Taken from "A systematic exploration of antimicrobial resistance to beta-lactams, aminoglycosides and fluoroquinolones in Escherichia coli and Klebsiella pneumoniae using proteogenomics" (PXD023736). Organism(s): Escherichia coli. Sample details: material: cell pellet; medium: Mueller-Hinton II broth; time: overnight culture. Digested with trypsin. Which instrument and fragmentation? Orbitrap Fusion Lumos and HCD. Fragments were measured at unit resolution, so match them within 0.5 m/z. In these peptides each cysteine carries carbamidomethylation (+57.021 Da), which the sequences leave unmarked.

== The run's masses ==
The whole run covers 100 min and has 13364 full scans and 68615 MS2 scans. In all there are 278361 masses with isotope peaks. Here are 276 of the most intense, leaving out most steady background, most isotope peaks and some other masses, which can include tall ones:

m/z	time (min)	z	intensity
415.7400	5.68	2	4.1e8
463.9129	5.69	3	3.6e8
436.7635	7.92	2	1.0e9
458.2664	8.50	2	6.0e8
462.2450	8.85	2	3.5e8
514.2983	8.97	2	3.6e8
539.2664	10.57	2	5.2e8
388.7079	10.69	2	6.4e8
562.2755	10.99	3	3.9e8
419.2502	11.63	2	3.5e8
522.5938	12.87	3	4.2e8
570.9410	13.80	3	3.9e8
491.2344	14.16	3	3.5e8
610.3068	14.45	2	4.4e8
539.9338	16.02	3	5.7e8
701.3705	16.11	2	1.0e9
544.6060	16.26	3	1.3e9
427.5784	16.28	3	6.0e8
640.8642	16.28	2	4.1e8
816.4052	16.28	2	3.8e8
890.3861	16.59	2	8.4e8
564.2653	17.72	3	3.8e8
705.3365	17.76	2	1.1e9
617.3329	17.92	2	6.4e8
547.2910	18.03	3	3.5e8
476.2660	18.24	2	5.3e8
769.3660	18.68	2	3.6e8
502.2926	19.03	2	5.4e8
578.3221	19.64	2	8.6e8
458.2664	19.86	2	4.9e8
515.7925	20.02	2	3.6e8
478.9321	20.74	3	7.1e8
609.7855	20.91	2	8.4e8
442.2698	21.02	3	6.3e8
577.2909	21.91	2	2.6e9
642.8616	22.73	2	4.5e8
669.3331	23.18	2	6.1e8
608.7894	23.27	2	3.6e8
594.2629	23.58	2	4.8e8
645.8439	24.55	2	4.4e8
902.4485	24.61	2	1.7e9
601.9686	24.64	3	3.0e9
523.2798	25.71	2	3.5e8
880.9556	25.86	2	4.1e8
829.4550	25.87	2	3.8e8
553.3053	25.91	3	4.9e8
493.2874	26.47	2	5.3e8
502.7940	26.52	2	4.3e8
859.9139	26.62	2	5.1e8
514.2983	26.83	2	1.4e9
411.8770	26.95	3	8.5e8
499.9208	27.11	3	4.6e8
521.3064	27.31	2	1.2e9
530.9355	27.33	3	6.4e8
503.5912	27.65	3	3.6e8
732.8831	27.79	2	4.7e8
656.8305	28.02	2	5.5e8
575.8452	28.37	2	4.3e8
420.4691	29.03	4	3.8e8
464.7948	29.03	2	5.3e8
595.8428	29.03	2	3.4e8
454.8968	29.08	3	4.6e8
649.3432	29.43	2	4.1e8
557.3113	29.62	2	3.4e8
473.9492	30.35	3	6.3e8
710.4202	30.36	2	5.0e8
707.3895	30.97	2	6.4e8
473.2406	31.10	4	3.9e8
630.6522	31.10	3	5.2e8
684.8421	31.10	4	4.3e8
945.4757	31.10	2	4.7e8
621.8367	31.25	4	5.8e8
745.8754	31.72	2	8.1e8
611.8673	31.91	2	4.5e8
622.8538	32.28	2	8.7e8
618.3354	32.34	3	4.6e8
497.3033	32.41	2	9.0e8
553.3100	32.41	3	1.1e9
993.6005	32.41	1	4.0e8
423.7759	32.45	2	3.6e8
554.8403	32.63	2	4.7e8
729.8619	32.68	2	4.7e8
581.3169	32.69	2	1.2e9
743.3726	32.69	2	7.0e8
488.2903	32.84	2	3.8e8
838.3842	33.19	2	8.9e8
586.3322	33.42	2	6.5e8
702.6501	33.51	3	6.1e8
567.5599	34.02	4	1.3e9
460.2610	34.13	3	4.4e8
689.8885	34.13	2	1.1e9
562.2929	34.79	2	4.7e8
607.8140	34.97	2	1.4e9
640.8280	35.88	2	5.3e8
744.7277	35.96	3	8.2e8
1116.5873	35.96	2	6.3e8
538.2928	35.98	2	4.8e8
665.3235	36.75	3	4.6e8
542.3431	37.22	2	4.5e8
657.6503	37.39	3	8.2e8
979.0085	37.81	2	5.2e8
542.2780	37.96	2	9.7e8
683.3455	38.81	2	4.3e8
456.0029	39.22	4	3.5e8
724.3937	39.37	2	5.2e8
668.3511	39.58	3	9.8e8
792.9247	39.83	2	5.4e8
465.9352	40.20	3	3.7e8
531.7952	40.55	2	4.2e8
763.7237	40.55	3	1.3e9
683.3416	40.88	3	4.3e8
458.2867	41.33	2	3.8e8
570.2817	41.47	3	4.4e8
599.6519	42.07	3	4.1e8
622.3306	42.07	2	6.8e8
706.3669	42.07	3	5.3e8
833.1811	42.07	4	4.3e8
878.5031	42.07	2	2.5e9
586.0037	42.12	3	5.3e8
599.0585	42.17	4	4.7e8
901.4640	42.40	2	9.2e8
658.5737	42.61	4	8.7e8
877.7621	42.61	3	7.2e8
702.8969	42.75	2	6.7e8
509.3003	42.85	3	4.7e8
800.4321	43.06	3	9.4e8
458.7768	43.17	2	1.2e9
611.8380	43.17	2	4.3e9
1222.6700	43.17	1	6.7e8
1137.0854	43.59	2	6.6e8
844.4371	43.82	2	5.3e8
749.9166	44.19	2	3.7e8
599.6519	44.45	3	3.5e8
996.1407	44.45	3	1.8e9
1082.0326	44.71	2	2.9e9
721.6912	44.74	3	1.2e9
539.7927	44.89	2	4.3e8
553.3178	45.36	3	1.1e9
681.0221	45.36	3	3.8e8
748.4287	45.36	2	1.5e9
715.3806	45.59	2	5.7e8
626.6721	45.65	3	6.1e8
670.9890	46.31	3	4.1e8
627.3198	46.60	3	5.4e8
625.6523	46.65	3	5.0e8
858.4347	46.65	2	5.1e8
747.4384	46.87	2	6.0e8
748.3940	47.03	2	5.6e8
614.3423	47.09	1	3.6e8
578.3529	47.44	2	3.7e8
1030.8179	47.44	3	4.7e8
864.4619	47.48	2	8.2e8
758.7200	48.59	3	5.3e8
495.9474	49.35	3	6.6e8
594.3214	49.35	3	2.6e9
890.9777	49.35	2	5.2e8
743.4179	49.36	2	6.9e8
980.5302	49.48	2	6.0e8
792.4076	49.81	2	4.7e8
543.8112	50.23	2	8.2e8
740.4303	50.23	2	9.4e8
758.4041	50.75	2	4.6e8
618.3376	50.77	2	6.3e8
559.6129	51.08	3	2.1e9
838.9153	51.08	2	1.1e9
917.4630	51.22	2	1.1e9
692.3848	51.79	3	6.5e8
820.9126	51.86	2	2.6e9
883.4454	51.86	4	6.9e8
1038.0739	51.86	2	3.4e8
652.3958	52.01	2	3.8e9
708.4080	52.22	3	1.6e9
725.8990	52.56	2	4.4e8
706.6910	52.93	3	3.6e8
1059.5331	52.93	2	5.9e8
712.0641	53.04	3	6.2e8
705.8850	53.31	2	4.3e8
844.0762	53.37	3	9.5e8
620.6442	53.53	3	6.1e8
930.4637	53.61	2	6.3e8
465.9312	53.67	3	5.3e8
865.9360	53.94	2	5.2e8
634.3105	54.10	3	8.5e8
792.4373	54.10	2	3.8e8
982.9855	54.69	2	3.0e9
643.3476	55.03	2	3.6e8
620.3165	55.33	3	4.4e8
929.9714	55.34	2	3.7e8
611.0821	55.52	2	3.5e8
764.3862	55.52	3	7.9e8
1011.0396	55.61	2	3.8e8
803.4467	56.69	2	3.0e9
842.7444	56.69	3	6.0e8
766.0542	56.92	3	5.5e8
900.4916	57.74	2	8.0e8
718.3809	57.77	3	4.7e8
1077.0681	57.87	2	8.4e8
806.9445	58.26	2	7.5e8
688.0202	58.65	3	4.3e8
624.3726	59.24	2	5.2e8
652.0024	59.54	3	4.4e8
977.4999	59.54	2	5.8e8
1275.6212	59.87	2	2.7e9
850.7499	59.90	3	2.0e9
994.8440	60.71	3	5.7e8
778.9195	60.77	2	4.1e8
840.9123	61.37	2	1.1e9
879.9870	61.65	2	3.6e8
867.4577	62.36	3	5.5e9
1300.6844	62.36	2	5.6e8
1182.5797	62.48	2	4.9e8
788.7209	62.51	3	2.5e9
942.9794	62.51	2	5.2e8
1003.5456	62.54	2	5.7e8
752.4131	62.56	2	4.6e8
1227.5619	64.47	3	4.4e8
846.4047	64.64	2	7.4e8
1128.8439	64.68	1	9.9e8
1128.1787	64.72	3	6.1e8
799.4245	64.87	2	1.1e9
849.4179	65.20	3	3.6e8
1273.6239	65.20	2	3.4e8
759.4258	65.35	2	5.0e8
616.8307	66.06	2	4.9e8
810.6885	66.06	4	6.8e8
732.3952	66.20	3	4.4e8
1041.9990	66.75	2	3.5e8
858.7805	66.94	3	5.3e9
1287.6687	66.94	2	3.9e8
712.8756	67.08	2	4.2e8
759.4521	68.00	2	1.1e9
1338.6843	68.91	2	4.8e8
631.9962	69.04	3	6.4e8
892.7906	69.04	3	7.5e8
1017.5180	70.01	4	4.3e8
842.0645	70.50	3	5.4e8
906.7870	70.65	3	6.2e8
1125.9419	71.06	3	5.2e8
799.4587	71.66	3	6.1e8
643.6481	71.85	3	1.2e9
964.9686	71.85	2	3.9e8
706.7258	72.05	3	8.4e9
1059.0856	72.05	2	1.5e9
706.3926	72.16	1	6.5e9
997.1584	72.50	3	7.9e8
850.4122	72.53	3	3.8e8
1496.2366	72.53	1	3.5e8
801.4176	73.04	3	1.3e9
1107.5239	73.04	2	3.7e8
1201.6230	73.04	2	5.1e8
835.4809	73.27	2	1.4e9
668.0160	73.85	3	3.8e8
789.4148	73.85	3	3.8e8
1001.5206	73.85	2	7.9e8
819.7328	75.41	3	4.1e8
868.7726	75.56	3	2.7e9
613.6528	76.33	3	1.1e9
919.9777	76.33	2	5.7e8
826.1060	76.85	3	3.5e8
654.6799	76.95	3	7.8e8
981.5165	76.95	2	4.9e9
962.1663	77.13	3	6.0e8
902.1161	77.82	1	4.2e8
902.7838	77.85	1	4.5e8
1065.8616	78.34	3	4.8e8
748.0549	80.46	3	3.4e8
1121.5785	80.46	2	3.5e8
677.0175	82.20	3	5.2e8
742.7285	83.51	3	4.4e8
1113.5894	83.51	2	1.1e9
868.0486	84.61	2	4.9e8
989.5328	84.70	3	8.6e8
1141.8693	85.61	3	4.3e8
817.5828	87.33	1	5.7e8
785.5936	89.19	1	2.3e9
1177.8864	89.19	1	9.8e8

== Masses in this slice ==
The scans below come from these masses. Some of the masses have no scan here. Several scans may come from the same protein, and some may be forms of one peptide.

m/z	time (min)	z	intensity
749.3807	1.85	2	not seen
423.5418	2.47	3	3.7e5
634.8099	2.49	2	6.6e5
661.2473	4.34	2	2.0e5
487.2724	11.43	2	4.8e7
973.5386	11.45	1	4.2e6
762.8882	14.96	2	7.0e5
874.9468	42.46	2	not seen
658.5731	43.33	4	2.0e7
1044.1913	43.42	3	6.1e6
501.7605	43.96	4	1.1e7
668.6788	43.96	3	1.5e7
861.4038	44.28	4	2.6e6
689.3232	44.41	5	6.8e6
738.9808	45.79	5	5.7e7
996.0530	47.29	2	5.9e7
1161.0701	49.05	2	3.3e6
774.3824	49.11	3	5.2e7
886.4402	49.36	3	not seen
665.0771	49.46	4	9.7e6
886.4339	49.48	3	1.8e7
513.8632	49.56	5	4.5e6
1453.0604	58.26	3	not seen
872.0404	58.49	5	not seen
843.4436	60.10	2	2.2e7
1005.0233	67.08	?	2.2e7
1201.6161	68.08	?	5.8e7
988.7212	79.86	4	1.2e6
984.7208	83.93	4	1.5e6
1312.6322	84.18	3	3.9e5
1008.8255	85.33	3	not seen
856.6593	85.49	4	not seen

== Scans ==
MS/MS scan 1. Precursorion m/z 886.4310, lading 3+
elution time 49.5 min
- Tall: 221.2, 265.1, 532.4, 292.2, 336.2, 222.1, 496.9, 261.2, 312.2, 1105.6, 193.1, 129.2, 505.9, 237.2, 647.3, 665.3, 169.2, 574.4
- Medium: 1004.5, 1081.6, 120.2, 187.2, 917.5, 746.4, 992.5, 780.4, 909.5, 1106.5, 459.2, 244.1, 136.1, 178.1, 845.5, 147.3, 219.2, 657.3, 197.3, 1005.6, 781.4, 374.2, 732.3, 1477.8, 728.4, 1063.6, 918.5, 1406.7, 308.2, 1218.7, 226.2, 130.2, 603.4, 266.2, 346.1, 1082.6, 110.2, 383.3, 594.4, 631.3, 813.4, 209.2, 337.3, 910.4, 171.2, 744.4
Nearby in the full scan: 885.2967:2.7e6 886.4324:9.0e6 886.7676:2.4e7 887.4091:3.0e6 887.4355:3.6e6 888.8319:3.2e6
Candidate: [Delta:H(2)C(2)]-THAPVDFDTAVASTITSHDAGYINK
Reliability: high
Source protein: Formate acetyltransferase 1 (pflB, P09373)
Peak labels: 110.2 [H immonium], 120.2 [F immonium], 129.2 [y1-H2O], 136.1 [Y immonium], 147.3 [y1], 237.2 [a2], 261.2 [y2], 265.1 [b2], 308.2 [a3], 336.2 [b3], 374.2 [y3], 459.2 [y8++], 505.9 [b9++], 532.4 [b5], 594.4 [y5], 647.3 [b6 or y6-H2O], 780.4 [y7], 909.5 [b8], 910.4 [b8 isotope], 917.5 [y8], 918.5 [y8 isotope], 992.5 [b9-H2O], 1004.5 [y9], 1005.6 [y9 isotope], 1063.6 [y20++ or b10-H2O], 1081.6 [b10], 1082.6 [b10 isotope], 1105.6 [y10], 1106.5 [y10 isotope], 1218.7 [y11], 1406.7 [y13], 1477.8 [y14]

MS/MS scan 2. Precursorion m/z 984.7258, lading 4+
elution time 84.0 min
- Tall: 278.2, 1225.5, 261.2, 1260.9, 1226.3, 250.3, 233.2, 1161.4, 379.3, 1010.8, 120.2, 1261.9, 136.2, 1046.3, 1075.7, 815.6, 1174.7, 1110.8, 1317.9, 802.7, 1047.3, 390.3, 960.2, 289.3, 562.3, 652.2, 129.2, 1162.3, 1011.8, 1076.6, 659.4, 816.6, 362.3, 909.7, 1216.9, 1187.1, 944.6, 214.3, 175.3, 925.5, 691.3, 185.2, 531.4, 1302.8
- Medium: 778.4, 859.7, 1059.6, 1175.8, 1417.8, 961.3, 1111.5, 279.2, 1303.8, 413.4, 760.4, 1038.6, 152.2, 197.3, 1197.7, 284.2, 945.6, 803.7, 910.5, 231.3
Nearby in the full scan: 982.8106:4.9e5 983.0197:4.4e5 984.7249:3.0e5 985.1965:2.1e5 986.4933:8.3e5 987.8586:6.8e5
Candidate: NYTPYEGDESFLAGATEATTTLWDKVMEGVKLENR
Reliability: very high
Source protein: Formate acetyltransferase 1 (pflB, P09373)
Peak labels: 120.2 [F immonium], 136.2 [Y immonium], 175.3 [y1], 250.3 [a2], 261.2 [b2-NH3], 278.2 [b2], 289.3 [y2], 362.3 [b3-NH3], 379.3 [b3], 413.4 [b7++], 531.4 [y4], 652.2 [y11++], 659.4 [y5], 802.7 [y13++], 815.6 [y7], 816.6 [y7 isotope], 909.7 [y15++], 944.6 [y8], 945.6 [y8 isotope], 960.2 [y16++], 1010.8 [y17++], 1046.3 [y18++], 1075.7 [y9], 1076.6 [y9 isotope], 1110.8 [b21++ or y19++], 1161.4 [y20++], 1174.7 [y10], 1175.8 [y10 isotope], 1225.5 [y22++], 1260.9 [y23++], 1302.8 [y11], 1303.8 [y11 isotope], 1417.8 [y12]

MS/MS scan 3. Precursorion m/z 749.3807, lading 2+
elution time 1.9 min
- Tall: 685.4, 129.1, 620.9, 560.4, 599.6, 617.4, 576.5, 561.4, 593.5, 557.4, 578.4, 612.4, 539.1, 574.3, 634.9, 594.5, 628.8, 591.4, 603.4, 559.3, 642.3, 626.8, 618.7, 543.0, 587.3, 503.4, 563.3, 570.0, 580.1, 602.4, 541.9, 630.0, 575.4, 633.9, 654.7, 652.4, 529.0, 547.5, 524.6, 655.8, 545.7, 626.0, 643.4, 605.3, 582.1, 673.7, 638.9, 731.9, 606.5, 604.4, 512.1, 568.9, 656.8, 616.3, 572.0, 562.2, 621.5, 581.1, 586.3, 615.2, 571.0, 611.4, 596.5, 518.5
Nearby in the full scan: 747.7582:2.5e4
Candidate: TKQQYVSSEKDGK
Reliability: high
Source protein: DNA topoisomerase 1 (topA, P06612)
Peak labels: 576.5 [y5]

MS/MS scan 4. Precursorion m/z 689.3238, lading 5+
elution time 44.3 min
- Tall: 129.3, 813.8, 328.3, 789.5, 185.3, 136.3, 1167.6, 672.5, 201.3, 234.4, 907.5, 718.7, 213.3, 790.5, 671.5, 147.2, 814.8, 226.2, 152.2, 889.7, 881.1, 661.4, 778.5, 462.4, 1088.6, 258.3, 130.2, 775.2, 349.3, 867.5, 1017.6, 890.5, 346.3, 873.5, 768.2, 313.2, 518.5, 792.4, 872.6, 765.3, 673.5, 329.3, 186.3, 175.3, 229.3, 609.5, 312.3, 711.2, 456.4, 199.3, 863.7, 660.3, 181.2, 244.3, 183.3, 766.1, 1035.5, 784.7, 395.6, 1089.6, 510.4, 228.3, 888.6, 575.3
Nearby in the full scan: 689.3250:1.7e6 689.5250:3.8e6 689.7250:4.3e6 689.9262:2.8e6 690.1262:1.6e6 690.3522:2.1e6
Candidate: ENSQEAHEAIRPSDVNVMAESLKDMEADAQK
Reliability: high
Source protein: DNA topoisomerase 1 (topA, P06612)
Peak labels: 147.2 [y1], 226.2 [b2-H2O], 244.3 [b2], 313.2 [b3-H2O], 328.3 [y3-H2O], 346.3 [y3], 518.5 [y9++], 661.4 [y6], 718.7 [y13++], 778.5 [b7-H2O], 792.4 [y7], 889.7 [b16++], 907.5 [y8], 1017.6 [y9-H2O], 1035.5 [y9], 1167.6 [y21++]

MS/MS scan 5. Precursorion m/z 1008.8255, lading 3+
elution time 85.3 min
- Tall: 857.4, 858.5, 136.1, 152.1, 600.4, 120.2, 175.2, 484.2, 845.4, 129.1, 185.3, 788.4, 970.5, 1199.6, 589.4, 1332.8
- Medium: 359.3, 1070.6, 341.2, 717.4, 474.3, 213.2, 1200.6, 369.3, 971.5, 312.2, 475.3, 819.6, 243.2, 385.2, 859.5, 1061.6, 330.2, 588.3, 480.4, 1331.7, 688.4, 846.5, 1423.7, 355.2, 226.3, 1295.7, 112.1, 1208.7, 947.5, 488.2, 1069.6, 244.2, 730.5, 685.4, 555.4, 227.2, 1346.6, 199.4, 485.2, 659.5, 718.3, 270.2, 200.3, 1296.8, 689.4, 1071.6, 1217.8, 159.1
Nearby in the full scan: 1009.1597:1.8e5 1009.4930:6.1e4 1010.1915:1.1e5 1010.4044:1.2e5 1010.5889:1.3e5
Candidate: [Gln->pyro-Glu]-QHPELEAGPQEFLAAGASFNQMVTALER
Reliability: very high
Source protein: Sensor protein CpxA (cpxA, P0AE84)
Peak labels: 112.1 [b1], 120.2 [F immonium], 175.2 [y1], 359.3 [b6++], 474.3 [y8++], 488.2 [y4], 588.3 [b5], 589.4 [y5], 600.4 [b11++], 688.4 [y6], 717.4 [b6], 718.3 [b6 isotope], 730.5 [b13++], 788.4 [b7], 819.6 [y7], 845.4 [b8], 846.5 [b8 isotope], 947.5 [y8], 1061.6 [y9], 1070.6 [b10], 1071.6 [b10 isotope], 1199.6 [b11], 1200.6 [b11 isotope], 1208.7 [y10], 1295.7 [y11], 1296.8 [y11 isotope], 1346.6 [b12], 1423.7 [y13]

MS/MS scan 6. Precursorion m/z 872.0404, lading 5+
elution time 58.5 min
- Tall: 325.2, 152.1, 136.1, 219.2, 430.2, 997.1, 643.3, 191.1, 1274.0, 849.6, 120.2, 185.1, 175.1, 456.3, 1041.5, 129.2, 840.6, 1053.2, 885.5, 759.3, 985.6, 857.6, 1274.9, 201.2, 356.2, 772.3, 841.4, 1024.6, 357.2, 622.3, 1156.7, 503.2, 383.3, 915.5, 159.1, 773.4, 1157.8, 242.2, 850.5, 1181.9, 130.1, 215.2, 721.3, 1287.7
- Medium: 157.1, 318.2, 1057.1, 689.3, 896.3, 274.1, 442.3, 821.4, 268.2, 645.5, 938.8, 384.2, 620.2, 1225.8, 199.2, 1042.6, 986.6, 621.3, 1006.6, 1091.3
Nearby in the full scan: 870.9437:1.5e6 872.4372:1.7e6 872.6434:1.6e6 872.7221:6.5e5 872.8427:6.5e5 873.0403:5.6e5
Candidate: AFVPEEFWEVDASTTTPSGEALALQVTHQNDKPFRPVNK
Reliability: high
Source protein: DNA topoisomerase 1 (topA, P06612)
Peak labels: 120.2 [F immonium], 129.2 [y1-H2O], 159.1 [W immonium], 191.1 [a2], 201.2 [b2-H2O], 219.2 [b2], 318.2 [b3], 840.6 [y14++ or y7-NH3], 849.6 [y23+++], 857.6 [y7], 985.6 [y8], 986.6 [y8 isotope], 1006.6 [b8], 1053.2 [y18++], 1091.3 [b20++], 1181.9 [y21++], 1274.0 [y23++]

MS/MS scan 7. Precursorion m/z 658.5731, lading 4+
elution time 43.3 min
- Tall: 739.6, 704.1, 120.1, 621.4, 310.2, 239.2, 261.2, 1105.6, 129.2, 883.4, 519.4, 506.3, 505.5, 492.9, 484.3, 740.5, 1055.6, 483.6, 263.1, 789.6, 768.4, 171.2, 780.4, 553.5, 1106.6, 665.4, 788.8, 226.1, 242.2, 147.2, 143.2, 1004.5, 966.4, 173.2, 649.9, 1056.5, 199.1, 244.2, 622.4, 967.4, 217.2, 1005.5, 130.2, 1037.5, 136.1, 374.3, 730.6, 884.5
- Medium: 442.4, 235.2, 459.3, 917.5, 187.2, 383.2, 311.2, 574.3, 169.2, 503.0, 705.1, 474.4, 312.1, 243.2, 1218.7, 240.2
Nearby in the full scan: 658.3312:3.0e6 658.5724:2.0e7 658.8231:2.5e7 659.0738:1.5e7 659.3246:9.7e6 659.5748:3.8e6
Relative to scan 1, the neutral mass is about 26.01 Da lighter. Shared peaks include scan 1's y2, y3, y7, y8, y8++, y9, y10 and y11. Shifted by that mass, divided by the ion's charge: that scan's b2 to 239.2, b3 to 310.2, b5 to 506.3, b8 to 883.4, b9++ to 492.9.
Candidate: THAPVDFDTAVASTITSHDAGYINK
Reliability: very high
Source protein: Formate acetyltransferase 1 (pflB, P09373)
Peak labels: 120.1 [F immonium], 129.2 [y1-H2O], 136.1 [Y immonium], 147.2 [y1], 239.2 [b2], 244.2 [y2-NH3], 261.2 [y2], 310.2 [b3], 374.3 [y3], 442.4 [b8++], 459.3 [y8++], 492.9 [b9++], 503.0 [y9++], 506.3 [b5], 519.4 [y4-H2O or b10-H2O++], 553.5 [y10++], 621.4 [b6], 622.4 [b6 isotope], 665.4 [y6], 704.1 [y13++], 730.6 [y14-H2O++], 739.6 [y14++], 768.4 [b7], 780.4 [y7], 788.8 [y15++], 883.4 [b8], 884.5 [b8 isotope], 917.5 [y8], 966.4 [b9-H2O], 1004.5 [y9], 1005.5 [y9 isotope], 1037.5 [b10-H2O], 1055.6 [b10], 1056.5 [b10 isotope], 1105.6 [y10], 1106.6 [y10 isotope], 1218.7 [y11]

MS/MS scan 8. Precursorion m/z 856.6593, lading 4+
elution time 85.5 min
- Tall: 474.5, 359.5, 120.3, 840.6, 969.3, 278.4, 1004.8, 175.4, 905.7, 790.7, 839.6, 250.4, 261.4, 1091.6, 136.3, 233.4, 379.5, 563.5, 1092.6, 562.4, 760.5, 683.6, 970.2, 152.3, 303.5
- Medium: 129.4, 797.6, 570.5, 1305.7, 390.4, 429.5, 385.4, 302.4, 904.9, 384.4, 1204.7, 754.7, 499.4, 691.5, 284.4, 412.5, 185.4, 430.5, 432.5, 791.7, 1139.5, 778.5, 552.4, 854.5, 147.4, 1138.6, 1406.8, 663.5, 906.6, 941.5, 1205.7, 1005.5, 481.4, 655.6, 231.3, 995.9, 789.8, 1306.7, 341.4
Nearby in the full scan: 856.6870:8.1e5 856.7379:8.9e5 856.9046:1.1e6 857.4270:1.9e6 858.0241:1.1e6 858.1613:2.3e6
Compared with scan 2, the neutral mass is about 512.27 Da lighter. Shared peaks include scan 2's b2 and b3. Moved by the same mass: scan 2's y5 to 147.4 (y1 here), y7 to 303.5 (y3 here), y8 to 432.5 (y4 here), y9 to 563.5 (y5 here), y11 to 790.7 (y7 here).
Candidate: NYTPYEGDESFLAGATEATTTLWDKVMEGVK
Reliability: high
Source protein: Formate acetyltransferase 1 (pflB, P09373)
Peak labels: 120.3 [F immonium], 129.4 [y1-H2O], 136.3 [Y immonium], 147.4 [y1], 152.3 [y3++], 250.4 [a2], 261.4 [b2-NH3], 278.4 [b2], 303.5 [y3], 379.5 [b3], 432.5 [y4], 563.5 [y5], 754.7 [y13++], 790.7 [y7], 791.7 [y7 isotope], 797.6 [a7], 854.5 [y15++], 905.7 [y8], 906.6 [y8 isotope], 969.3 [y18++], 995.9 [y19-H2O++], 1004.8 [y19++], 1091.6 [y9], 1092.6 [y9 isotope], 1138.6 [b10-H2O], 1204.7 [y10], 1205.7 [y10 isotope], 1305.7 [y11], 1306.7 [y11 isotope], 1406.8 [y12]

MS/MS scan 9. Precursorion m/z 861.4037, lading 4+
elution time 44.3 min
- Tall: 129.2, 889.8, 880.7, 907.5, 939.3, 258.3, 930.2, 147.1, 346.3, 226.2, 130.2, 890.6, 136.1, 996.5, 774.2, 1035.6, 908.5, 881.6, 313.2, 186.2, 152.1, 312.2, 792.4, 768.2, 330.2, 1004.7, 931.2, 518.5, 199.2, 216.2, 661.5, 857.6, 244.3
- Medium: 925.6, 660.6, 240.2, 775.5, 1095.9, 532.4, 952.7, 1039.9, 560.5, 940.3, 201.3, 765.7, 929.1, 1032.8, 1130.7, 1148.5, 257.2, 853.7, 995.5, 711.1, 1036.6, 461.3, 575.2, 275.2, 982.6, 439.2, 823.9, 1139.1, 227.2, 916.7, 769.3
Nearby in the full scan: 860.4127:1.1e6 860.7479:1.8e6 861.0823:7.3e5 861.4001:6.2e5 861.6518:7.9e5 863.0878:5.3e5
Same neutral mass as scan 4, at another charge and at about the same time. Shared peaks include that scan's b16++, y1, y3, y6, y7, y8, y9 and y9++.
Candidate: ENSQEAHEAIRPSDVNVMAESLKDMEADAQK
Reliability: very high
Source protein: DNA topoisomerase 1 (topA, P06612)
Peak labels: 129.2 [y1-H2O], 147.1 [y1], 216.2 [a2], 226.2 [b2-H2O], 244.3 [b2], 257.2 [y2-H2O], 275.2 [y2], 313.2 [b3-H2O], 346.3 [y3], 461.3 [y4], 518.5 [y9++], 532.4 [y5], 661.5 [y6], 792.4 [y7], 889.8 [b16++], 907.5 [y8], 908.5 [y8 isotope], 929.1 [y25+++], 930.2 [b17-H2O++], 939.3 [b17++], 996.5 [b9], 1004.7 [b18++], 1035.6 [y9], 1036.6 [y9 isotope], 1139.1 [b21-H2O++]

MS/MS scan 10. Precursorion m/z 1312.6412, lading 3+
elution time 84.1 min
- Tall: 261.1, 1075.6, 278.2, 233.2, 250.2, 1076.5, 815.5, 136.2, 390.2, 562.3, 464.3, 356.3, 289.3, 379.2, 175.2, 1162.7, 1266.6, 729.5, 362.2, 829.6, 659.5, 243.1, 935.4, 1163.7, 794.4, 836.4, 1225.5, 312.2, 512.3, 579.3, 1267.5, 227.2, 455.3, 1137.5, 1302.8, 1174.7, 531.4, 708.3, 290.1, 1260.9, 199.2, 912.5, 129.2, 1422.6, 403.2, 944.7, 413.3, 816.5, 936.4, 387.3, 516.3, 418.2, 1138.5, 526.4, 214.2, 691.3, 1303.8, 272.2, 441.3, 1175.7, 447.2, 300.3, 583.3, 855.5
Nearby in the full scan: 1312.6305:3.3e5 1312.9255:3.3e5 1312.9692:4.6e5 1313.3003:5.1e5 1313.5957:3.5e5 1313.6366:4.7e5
Same neutral mass as scan 2, at another charge and at about the same time. Recurring here: scan 2's y5, y7, y8, y9, y10, y11, y22++ and y23++.
Candidate: NYTPYEGDESFLAGATEATTTLWDKVMEGVKLENR
Reliability: high
Source protein: Formate acetyltransferase 1 (pflB, P09373)
Peak labels: 136.2 [Y immonium], 175.2 [y1], 250.2 [a2], 261.1 [b2-NH3], 272.2 [y2-NH3], 278.2 [b2], 289.3 [y2], 379.2 [b3], 413.3 [b7++], 418.2 [y3], 531.4 [y4], 659.5 [y5], 815.5 [y7], 816.5 [y7 isotope], 912.5 [a8], 944.7 [y8], 1075.6 [y9], 1076.5 [y9 isotope], 1174.7 [y10], 1175.7 [y10 isotope], 1225.5 [y22++], 1260.9 [y23++], 1302.8 [y11], 1303.8 [y11 isotope], 1422.6 [b26-H2O++ or b26-NH3++]

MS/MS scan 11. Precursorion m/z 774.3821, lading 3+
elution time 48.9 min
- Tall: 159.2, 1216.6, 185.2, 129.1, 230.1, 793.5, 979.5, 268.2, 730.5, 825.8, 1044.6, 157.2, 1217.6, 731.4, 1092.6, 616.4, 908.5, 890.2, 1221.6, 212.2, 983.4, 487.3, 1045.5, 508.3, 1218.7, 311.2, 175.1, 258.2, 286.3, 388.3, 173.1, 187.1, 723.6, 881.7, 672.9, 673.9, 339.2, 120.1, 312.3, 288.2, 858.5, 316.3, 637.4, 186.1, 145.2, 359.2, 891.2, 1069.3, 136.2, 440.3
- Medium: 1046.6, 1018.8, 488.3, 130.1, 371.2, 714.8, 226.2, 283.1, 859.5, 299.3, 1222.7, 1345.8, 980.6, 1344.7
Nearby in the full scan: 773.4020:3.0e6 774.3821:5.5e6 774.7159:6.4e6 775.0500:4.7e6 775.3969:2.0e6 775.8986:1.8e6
Candidate: LATAWEGFTKGDWQNEVNVR
Reliability: very high
Source protein: Formate acetyltransferase 1 (pflB, P09373)
Peak labels: 120.1 [F immonium], 157.2 [a2 or y1-H2O], 159.2 [W immonium], 175.1 [y1], 185.2 [b2], 258.2 [a3], 268.2 [b3-H2O], 286.3 [b3], 339.2 [b4-H2O], 371.2 [y3-NH3], 388.3 [y3], 487.3 [y4], 616.4 [y5], 672.9 [y11++], 723.6 [y12++], 730.5 [y6], 825.8 [y14++], 858.5 [y7], 890.2 [y15++], 983.4 [y16++], 1018.8 [y17++], 1044.6 [y8], 1045.5 [y8 isotope], 1069.3 [y18++], 1216.6 [y10], 1217.6 [y10 isotope], 1344.7 [y11], 1345.8 [y11 isotope]

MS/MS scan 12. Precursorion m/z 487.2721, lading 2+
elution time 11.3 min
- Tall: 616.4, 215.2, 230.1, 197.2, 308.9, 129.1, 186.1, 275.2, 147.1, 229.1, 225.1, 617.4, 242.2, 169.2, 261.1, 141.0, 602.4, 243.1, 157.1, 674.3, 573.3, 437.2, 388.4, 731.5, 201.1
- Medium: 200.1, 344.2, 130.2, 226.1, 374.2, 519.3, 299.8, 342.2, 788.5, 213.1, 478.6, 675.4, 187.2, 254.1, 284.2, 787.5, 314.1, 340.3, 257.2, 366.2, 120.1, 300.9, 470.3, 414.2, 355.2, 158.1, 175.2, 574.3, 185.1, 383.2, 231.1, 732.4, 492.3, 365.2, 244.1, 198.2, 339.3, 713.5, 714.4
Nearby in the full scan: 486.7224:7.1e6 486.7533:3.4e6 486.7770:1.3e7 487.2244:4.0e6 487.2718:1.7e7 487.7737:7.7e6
Candidate: ELDPMIKK
Reliability: very high
Source protein: Formate acetyltransferase 1 (pflB, P09373)
Peak labels: 129.1 [y1-H2O], 147.1 [y1], 215.2 [a2], 225.1 [b2-H2O], 243.1 [b2], 257.2 [y2-H2O], 275.2 [y2], 308.9 [y5++], 340.3 [b3-H2O], 388.4 [y3], 437.2 [b4-H2O], 519.3 [y4], 616.4 [y5], 617.4 [y5 isotope], 713.5 [y6-H2O], 731.5 [y6], 732.4 [y6 isotope]

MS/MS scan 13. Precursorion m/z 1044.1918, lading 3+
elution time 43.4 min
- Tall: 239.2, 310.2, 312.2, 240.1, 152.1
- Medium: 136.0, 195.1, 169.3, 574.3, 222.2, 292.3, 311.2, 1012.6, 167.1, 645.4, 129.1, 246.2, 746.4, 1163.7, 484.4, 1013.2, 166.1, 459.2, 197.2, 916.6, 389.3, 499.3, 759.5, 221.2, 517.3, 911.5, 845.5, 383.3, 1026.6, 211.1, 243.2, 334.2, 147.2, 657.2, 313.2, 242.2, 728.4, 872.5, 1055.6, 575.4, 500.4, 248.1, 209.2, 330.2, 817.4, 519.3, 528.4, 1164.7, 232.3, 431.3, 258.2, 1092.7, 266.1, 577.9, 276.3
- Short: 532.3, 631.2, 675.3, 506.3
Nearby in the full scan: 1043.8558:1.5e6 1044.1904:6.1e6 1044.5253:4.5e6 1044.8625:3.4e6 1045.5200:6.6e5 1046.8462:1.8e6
Candidate: THAPVDFDTAVASTITSHDAGYINKQLEK at M+1
Reliability: high
Source protein: Formate acetyltransferase 1 (pflB, P09373)
Peak labels: 129.1 [y1-H2O], 136.0 [Y immonium], 147.2 [y1], 195.1 [y3++ or b4-H2O++], 211.1 [a2], 221.2 [b2-H2O], 239.2 [b2], 258.2 [y2-H2O], 276.3 [y2], 292.3 [b3-H2O], 310.2 [b3], 499.3 [y4-H2O], 506.3 [b5], 517.3 [y4], 528.4 [b10++], 577.9 [b11++], 645.4 [y5], 759.5 [y6], 872.5 [y7], 1055.6 [b10], 1092.7 [y9], 1163.7 [y10], 1164.7 [y10 isotope]

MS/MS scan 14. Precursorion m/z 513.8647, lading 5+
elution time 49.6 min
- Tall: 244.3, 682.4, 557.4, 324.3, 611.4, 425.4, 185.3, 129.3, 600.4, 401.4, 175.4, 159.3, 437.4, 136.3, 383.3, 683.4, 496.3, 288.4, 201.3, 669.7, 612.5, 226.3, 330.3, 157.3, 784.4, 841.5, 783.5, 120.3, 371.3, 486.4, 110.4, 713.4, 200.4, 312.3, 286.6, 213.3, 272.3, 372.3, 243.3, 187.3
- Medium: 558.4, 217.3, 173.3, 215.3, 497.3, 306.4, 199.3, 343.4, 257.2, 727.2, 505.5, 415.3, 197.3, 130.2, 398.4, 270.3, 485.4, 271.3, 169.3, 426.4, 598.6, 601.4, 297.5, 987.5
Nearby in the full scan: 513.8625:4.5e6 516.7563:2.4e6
Candidate: ADHIYLATDLDREGEAIAWHLR
Reliability: very high
Source protein: DNA topoisomerase 1 (topA, P06612)
Peak labels: 110.4 [H immonium], 136.3 [Y immonium], 157.3 [y1-H2O], 159.3 [W immonium], 175.4 [y1], 187.3 [b2], 213.3 [y3++], 270.3 [y2-H2O], 288.4 [y2], 324.3 [b3], 398.4 [y6++], 425.4 [y3], 426.4 [y3 isotope], 437.4 [b4], 557.4 [b10++], 600.4 [b5], 601.4 [b5 isotope], 611.4 [y4], 669.7 [y11++], 682.4 [y5], 683.4 [y5 isotope], 713.4 [b6], 727.2 [y12++], 783.5 [y13++], 784.4 [b7]

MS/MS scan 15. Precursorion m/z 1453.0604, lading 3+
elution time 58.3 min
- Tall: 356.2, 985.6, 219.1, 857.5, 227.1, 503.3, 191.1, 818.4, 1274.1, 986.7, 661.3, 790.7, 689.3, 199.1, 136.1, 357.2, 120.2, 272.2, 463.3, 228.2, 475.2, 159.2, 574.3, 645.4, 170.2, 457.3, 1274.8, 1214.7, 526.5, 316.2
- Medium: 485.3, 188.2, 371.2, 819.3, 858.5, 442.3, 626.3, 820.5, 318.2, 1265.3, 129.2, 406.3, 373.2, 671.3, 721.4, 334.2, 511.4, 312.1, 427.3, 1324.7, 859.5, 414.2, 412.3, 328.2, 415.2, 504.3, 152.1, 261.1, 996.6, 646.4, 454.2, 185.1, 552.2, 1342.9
Candidate: AFVPEEFWEVDASTTTPSGEALALQVTHQNDKPFRPVNK at M+1
Reliability: moderate
Not ruled out: AFVPEEFWEVDASTTTPSGEALALQ[Deamidated]VTHQNDKPFRPVNK - very low
The extra dalton could be deamidation or an isotope peak.
Source protein: DNA topoisomerase 1 (topA, P06612)
Peak labels under the best match: 120.2 [F immonium], 129.2 [y1-H2O], 159.2 [W immonium], 191.1 [a2], 219.1 [b2], 261.1 [y2], 318.2 [b3], 457.3 [y4], 857.5 [y7], 858.5 [y7 isotope], 985.6 [y8], 986.7 [y8 isotope], 996.6 [y17++], 1214.7 [y10], 1274.1 [y23++], 1342.9 [y11]

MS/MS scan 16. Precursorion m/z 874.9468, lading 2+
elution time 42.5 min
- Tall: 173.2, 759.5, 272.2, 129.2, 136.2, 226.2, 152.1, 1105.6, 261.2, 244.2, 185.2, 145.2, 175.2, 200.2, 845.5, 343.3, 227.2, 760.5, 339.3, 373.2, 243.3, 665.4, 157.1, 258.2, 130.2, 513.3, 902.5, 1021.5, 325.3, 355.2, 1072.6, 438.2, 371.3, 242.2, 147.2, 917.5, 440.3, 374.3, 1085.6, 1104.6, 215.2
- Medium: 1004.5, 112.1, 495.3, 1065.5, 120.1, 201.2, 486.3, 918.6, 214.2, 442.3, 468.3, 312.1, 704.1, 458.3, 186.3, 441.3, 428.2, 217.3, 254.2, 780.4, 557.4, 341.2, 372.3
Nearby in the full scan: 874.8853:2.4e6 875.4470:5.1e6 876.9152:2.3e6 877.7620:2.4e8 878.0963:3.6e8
Relative to scan 7, this peptide measures about 882.38 Da lighter. Recurring here: scan 7's y2, y3, y6, y7, y8, y9, y10 and y13++. Moved by the same mass: scan 7's b10 to 173.2 (b2 here).
Candidate: TAVASTITSHDAGYINK
Reliability: very high
Source protein: Formate acetyltransferase 1 (pflB, P09373)
Peak labels: 129.2 [y1-H2O], 136.2 [Y immonium], 145.2 [a2], 147.2 [y1], 173.2 [b2], 243.3 [y2-H2O], 244.2 [a3], 254.2 [b3-H2O], 261.2 [y2], 272.2 [b3], 325.3 [b4-H2O], 343.3 [b4], 374.3 [y3], 513.3 [b6-H2O], 665.4 [y6], 704.1 [y13++], 780.4 [y7], 917.5 [y8], 1004.5 [y9], 1105.6 [y10]

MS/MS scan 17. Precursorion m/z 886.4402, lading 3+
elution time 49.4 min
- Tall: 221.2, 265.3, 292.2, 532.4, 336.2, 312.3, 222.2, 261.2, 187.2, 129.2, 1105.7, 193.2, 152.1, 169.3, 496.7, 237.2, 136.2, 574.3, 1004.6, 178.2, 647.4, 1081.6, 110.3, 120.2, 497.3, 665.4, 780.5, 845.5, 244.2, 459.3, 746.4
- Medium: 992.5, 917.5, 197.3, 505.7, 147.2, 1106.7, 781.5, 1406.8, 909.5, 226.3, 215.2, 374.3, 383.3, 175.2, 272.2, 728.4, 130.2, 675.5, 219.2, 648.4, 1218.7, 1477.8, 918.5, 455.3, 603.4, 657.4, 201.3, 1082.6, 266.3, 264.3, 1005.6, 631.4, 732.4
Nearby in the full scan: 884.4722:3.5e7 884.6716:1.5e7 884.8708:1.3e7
The same precursor as scan 1 and at about the same time. The peaks in common include scan 1's y7, y8, y8++, y9, y10, y11, y13 and y14.
Candidate: [Delta:H(2)C(2)]-THAPVDFDTAVASTITSHDAGYINK
Reliability: high
Source protein: Formate acetyltransferase 1 (pflB, P09373)
Peak labels: 110.3 [H immonium], 120.2 [F immonium], 129.2 [y1-H2O], 136.2 [Y immonium], 147.2 [y1], 237.2 [a2], 244.2 [y2-NH3], 261.2 [y2], 265.3 [b2], 336.2 [b3], 374.3 [y3], 455.3 [b8++], 459.3 [y8++], 532.4 [b5], 647.4 [b6], 665.4 [y6], 780.5 [y7], 909.5 [b8], 917.5 [y8], 918.5 [y8 isotope], 992.5 [b9-H2O], 1004.6 [y9], 1005.6 [y9 isotope], 1081.6 [b10], 1082.6 [b10 isotope], 1105.7 [y10], 1106.7 [y10 isotope], 1218.7 [y11], 1406.8 [y13], 1477.8 [y14]

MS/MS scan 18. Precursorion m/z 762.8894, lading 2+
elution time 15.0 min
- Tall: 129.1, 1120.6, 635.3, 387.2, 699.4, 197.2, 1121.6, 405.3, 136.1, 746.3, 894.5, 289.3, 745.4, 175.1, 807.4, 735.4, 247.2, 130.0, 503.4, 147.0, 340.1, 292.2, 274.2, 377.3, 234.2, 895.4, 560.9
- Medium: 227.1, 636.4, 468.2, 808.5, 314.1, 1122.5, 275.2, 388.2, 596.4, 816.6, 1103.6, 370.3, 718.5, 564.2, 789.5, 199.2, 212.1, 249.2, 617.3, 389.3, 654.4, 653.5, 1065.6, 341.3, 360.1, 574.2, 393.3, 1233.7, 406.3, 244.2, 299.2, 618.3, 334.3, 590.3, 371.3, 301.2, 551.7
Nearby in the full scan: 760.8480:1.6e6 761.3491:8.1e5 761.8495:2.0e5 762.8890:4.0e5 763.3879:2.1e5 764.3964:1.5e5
Candidate: KYLPESPNQYASK
Reliability: very high
Source protein: DNA topoisomerase 1 (topA, P06612)
Peak labels: 129.1 [y1-H2O], 136.1 [Y immonium], 147.0 [y1], 234.2 [y2], 274.2 [b2-H2O], 292.2 [b2], 377.3 [a3], 387.2 [b3-H2O], 405.3 [b3], 406.3 [b3 isotope], 468.2 [y4], 560.9 [y10++], 596.4 [y5], 617.3 [y11++], 718.5 [b6], 789.5 [y7-H2O], 807.4 [y7], 808.5 [y7 isotope], 894.5 [y8], 895.4 [y8 isotope], 1120.6 [y10], 1121.6 [y10 isotope], 1233.7 [y11]

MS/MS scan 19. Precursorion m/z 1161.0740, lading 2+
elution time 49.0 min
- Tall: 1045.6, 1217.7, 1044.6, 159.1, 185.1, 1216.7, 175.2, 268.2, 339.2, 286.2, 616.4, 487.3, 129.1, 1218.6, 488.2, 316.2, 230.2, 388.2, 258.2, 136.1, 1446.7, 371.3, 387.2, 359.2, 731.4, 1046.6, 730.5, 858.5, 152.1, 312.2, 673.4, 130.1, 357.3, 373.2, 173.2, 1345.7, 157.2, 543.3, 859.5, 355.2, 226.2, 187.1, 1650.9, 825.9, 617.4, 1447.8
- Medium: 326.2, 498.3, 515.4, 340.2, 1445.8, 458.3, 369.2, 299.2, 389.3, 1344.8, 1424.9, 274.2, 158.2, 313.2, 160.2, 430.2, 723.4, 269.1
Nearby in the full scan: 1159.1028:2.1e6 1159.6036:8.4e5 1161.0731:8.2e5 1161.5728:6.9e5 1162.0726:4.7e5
The same neutral mass as scan 11, in a different charge state and at about the same time. Shared peaks include that scan's y3, y4, y5, y6, y7, y8, y10 and y11.
Candidate: LATAWEGFTKGDWQNEVNVR
Reliability: very high
Source protein: Formate acetyltransferase 1 (pflB, P09373)
Peak labels: 157.2 [a2 or y1-H2O], 159.1 [W immonium], 175.2 [y1], 185.1 [b2], 258.2 [a3], 268.2 [b3-H2O], 274.2 [y2], 286.2 [b3], 339.2 [b4-H2O], 357.3 [b4], 371.3 [y3-NH3], 388.2 [y3], 487.3 [y4], 515.4 [a5], 543.3 [b5], 616.4 [y5], 617.4 [y5 isotope], 723.4 [y12++ or b13-H2O++], 730.5 [y6], 858.5 [y7], 1044.6 [y8], 1216.7 [y10], 1344.8 [y11], 1445.8 [y12], 1446.7 [b13-NH3], 1447.8 [b13-NH3 isotope]

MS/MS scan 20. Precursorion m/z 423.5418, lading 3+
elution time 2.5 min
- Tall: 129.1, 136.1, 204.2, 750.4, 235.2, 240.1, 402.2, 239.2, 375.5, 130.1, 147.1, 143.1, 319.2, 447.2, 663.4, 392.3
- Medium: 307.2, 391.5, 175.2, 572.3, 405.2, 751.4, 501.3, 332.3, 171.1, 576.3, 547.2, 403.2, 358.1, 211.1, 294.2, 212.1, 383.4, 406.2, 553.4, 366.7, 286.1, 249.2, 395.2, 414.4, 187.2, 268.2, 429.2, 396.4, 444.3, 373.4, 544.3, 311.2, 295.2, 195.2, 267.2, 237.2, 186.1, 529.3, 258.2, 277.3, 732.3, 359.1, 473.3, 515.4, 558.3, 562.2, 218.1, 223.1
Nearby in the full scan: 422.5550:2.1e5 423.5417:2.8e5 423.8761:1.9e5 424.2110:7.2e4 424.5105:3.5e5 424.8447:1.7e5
Candidate: QQYVSSEKDGK
Reliability: very high
Source protein: DNA topoisomerase 1 (topA, P06612)
Peak labels: 129.1 [y1-H2O], 136.1 [Y immonium], 147.1 [y1], 186.1 [y2-H2O], 204.2 [y2], 239.2 [b2-H2O], 240.1 [b2-NH3], 319.2 [y3], 332.3 [y6++], 402.2 [b3-H2O], 429.2 [y4-H2O], 447.2 [y4], 501.3 [b4-H2O], 576.3 [y5], 663.4 [y6], 750.4 [y7], 751.4 [y7 isotope]

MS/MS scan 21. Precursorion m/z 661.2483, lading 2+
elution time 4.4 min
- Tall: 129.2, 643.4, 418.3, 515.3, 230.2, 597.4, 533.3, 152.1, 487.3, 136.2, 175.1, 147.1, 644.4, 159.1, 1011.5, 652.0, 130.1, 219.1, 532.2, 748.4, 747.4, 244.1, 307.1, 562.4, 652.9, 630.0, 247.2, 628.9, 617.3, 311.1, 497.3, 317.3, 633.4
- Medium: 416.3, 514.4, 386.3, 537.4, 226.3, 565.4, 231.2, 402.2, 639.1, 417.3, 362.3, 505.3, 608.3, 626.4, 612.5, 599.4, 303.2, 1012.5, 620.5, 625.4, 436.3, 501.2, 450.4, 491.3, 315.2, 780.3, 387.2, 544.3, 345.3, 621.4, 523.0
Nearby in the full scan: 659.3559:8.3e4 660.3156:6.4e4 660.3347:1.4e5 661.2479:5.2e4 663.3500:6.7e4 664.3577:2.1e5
Candidate: YM[Oxidation]ACTNEECK
Reliability: very high
Source protein: DNA topoisomerase 1 (topA, P06612)
Peak labels: 129.2 [y1-H2O], 147.1 [y1], 307.1 [y2], 311.1 [b2], 436.3 [y3], 565.4 [y4], 625.4 [b5-H2O], 643.4 [b5], 644.4 [b5 isotope], 652.0 [p-H2O++], 780.3 [y6], 1011.5 [y8], 1012.5 [y8 isotope]

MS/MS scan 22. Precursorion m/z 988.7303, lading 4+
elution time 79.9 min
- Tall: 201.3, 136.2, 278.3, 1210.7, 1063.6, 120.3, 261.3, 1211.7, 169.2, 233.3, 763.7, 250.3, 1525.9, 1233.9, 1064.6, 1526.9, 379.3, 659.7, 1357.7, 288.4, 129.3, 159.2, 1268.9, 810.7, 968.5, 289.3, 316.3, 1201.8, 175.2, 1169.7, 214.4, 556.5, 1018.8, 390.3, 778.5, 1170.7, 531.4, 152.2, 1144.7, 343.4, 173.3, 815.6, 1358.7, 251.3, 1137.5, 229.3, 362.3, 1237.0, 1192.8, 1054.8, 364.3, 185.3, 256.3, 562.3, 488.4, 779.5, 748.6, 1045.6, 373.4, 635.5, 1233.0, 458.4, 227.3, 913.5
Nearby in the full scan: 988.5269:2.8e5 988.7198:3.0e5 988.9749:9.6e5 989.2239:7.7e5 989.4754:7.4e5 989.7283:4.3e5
Compared with scan 10, the neutral mass is about 15.99 Da heavier. Shared peaks include that scan's b2, b3, y1, y4, y5 and y7. Moved by the same mass, divided by the ion's charge: that scan's y23++ to 1268.9.
Candidate: NYTPYEGDESFLAGATEATTTLWDKVM[Oxidation]EGVKLENR
Reliability: high
Source protein: Formate acetyltransferase 1 (pflB, P09373)
Peak labels: 120.3 [F immonium], 136.2 [Y immonium], 159.2 [W immonium], 175.2 [y1], 250.3 [a2], 278.3 [b2], 379.3 [b3], 458.4 [b4-H2O], 531.4 [y4], 659.7 [y5], 810.7 [y13++], 815.6 [y7], 1018.8 [y17++], 1233.0 [y22++], 1268.9 [y23++]

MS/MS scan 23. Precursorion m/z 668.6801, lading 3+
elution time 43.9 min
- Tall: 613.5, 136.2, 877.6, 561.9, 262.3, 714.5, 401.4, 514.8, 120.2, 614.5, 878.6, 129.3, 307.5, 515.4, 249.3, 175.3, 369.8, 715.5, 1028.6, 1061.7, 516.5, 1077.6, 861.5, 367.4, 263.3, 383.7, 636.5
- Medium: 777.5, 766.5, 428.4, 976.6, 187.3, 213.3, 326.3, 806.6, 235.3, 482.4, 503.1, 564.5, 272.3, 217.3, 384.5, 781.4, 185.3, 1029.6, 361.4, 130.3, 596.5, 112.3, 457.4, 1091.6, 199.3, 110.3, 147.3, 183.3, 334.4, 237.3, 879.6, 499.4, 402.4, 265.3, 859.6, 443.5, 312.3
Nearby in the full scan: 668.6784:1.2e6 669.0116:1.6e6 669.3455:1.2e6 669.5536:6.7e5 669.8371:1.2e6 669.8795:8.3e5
Candidate: KTHN[Deamidated]QGVFDVYTPDILR
Reliability: high
Not ruled out: KTHNQ[Deamidated]GVFDVYTPDILR - very low
The peaks do not settle the modification site.
Source protein: Formate acetyltransferase 1 (pflB, P09373)
Peak labels under the best match: 110.3 [H immonium], 120.2 [F immonium], 136.2 [Y immonium], 175.3 [y1], 307.5 [y5++], 334.4 [b6++], 367.4 [b3], 401.4 [y3], 402.4 [y3 isotope], 457.4 [b8++], 482.4 [b4], 499.4 [y4-NH3], 514.8 [b9++], 516.5 [y4], 564.5 [b10++], 613.5 [y5], 614.5 [y5 isotope], 714.5 [y6], 715.5 [y6 isotope], 766.5 [b7], 877.6 [y7], 878.6 [y7 isotope], 976.6 [y8], 1028.6 [b9], 1029.6 [b9 isotope], 1091.6 [y9]

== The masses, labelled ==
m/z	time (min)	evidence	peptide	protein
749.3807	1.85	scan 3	TKQQYVSSEKDGK	topA
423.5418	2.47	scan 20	QQYVSSEKDGK	topA
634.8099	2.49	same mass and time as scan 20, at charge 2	QQYVSSEKDGK	topA
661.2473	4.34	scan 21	YM[Oxidation]ACTNEECK	topA
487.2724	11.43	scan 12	ELDPMIKK	pflB
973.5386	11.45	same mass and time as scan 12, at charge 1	ELDPMIKK	pflB
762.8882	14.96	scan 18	KYLPESPNQYASK	topA
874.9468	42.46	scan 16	TAVASTITSHDAGYINK	pflB
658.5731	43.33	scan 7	THAPVDFDTAVASTITSHDAGYINK	pflB
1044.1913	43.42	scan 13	THAPVDFDTAVASTITSHDAGYINKQLEK at M+1	pflB
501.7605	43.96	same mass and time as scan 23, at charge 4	KTHN[Deamidated]QGVFDVYTPDILR (site uncertain)	pflB
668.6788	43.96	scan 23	KTHN[Deamidated]QGVFDVYTPDILR (site uncertain)	pflB
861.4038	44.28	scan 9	ENSQEAHEAIRPSDVNVMAESLKDMEADAQK	topA
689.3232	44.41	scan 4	ENSQEAHEAIRPSDVNVMAESLKDMEADAQK	topA
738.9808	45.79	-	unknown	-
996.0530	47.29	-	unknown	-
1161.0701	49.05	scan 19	LATAWEGFTKGDWQNEVNVR	pflB
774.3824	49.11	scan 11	LATAWEGFTKGDWQNEVNVR	pflB
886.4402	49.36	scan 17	[Delta:H(2)C(2)]-THAPVDFDTAVASTITSHDAGYINK	pflB
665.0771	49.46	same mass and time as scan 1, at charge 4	[Delta:H(2)C(2)]-THAPVDFDTAVASTITSHDAGYINK	pflB
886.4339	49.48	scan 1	[Delta:H(2)C(2)]-THAPVDFDTAVASTITSHDAGYINK	pflB
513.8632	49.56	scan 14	ADHIYLATDLDREGEAIAWHLR	topA
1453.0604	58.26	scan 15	AFVPEEFWEVDASTTTPSGEALALQVTHQNDKPFRPVNK at M+1 (uncertain)	topA
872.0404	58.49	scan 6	AFVPEEFWEVDASTTTPSGEALALQVTHQNDKPFRPVNK	topA
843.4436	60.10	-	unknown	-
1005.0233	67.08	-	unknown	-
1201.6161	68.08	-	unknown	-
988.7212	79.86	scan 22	NYTPYEGDESFLAGATEATTTLWDKVM[Oxidation]EGVKLENR	pflB
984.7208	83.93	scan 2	NYTPYEGDESFLAGATEATTTLWDKVMEGVKLENR	pflB
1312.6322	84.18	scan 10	NYTPYEGDESFLAGATEATTTLWDKVMEGVKLENR	pflB
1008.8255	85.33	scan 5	[Gln->pyro-Glu]-QHPELEAGPQEFLAAGASFNQMVTALER	cpxA
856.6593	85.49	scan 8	NYTPYEGDESFLAGATEATTTLWDKVMEGVK	pflB

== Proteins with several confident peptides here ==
- Scans 1, 2, 7, 8, 10, 11, 12, 13, 16, 17, 19, 22 and 23: 8 peptides of Formate acetyltransferase 1 (pflB, P09373). These scans cover residues 8-27, 33-96, 129-136 and 143-159 of its 760 residues.
- Scans 3, 4, 6, 9, 14, 15, 18, 20 and 21: 7 peptides of DNA topoisomerase 1 (topA, P06612). These scans cover residues 103-124, 213-251, 346-389, 728-737 and 835-847 of its 865 residues.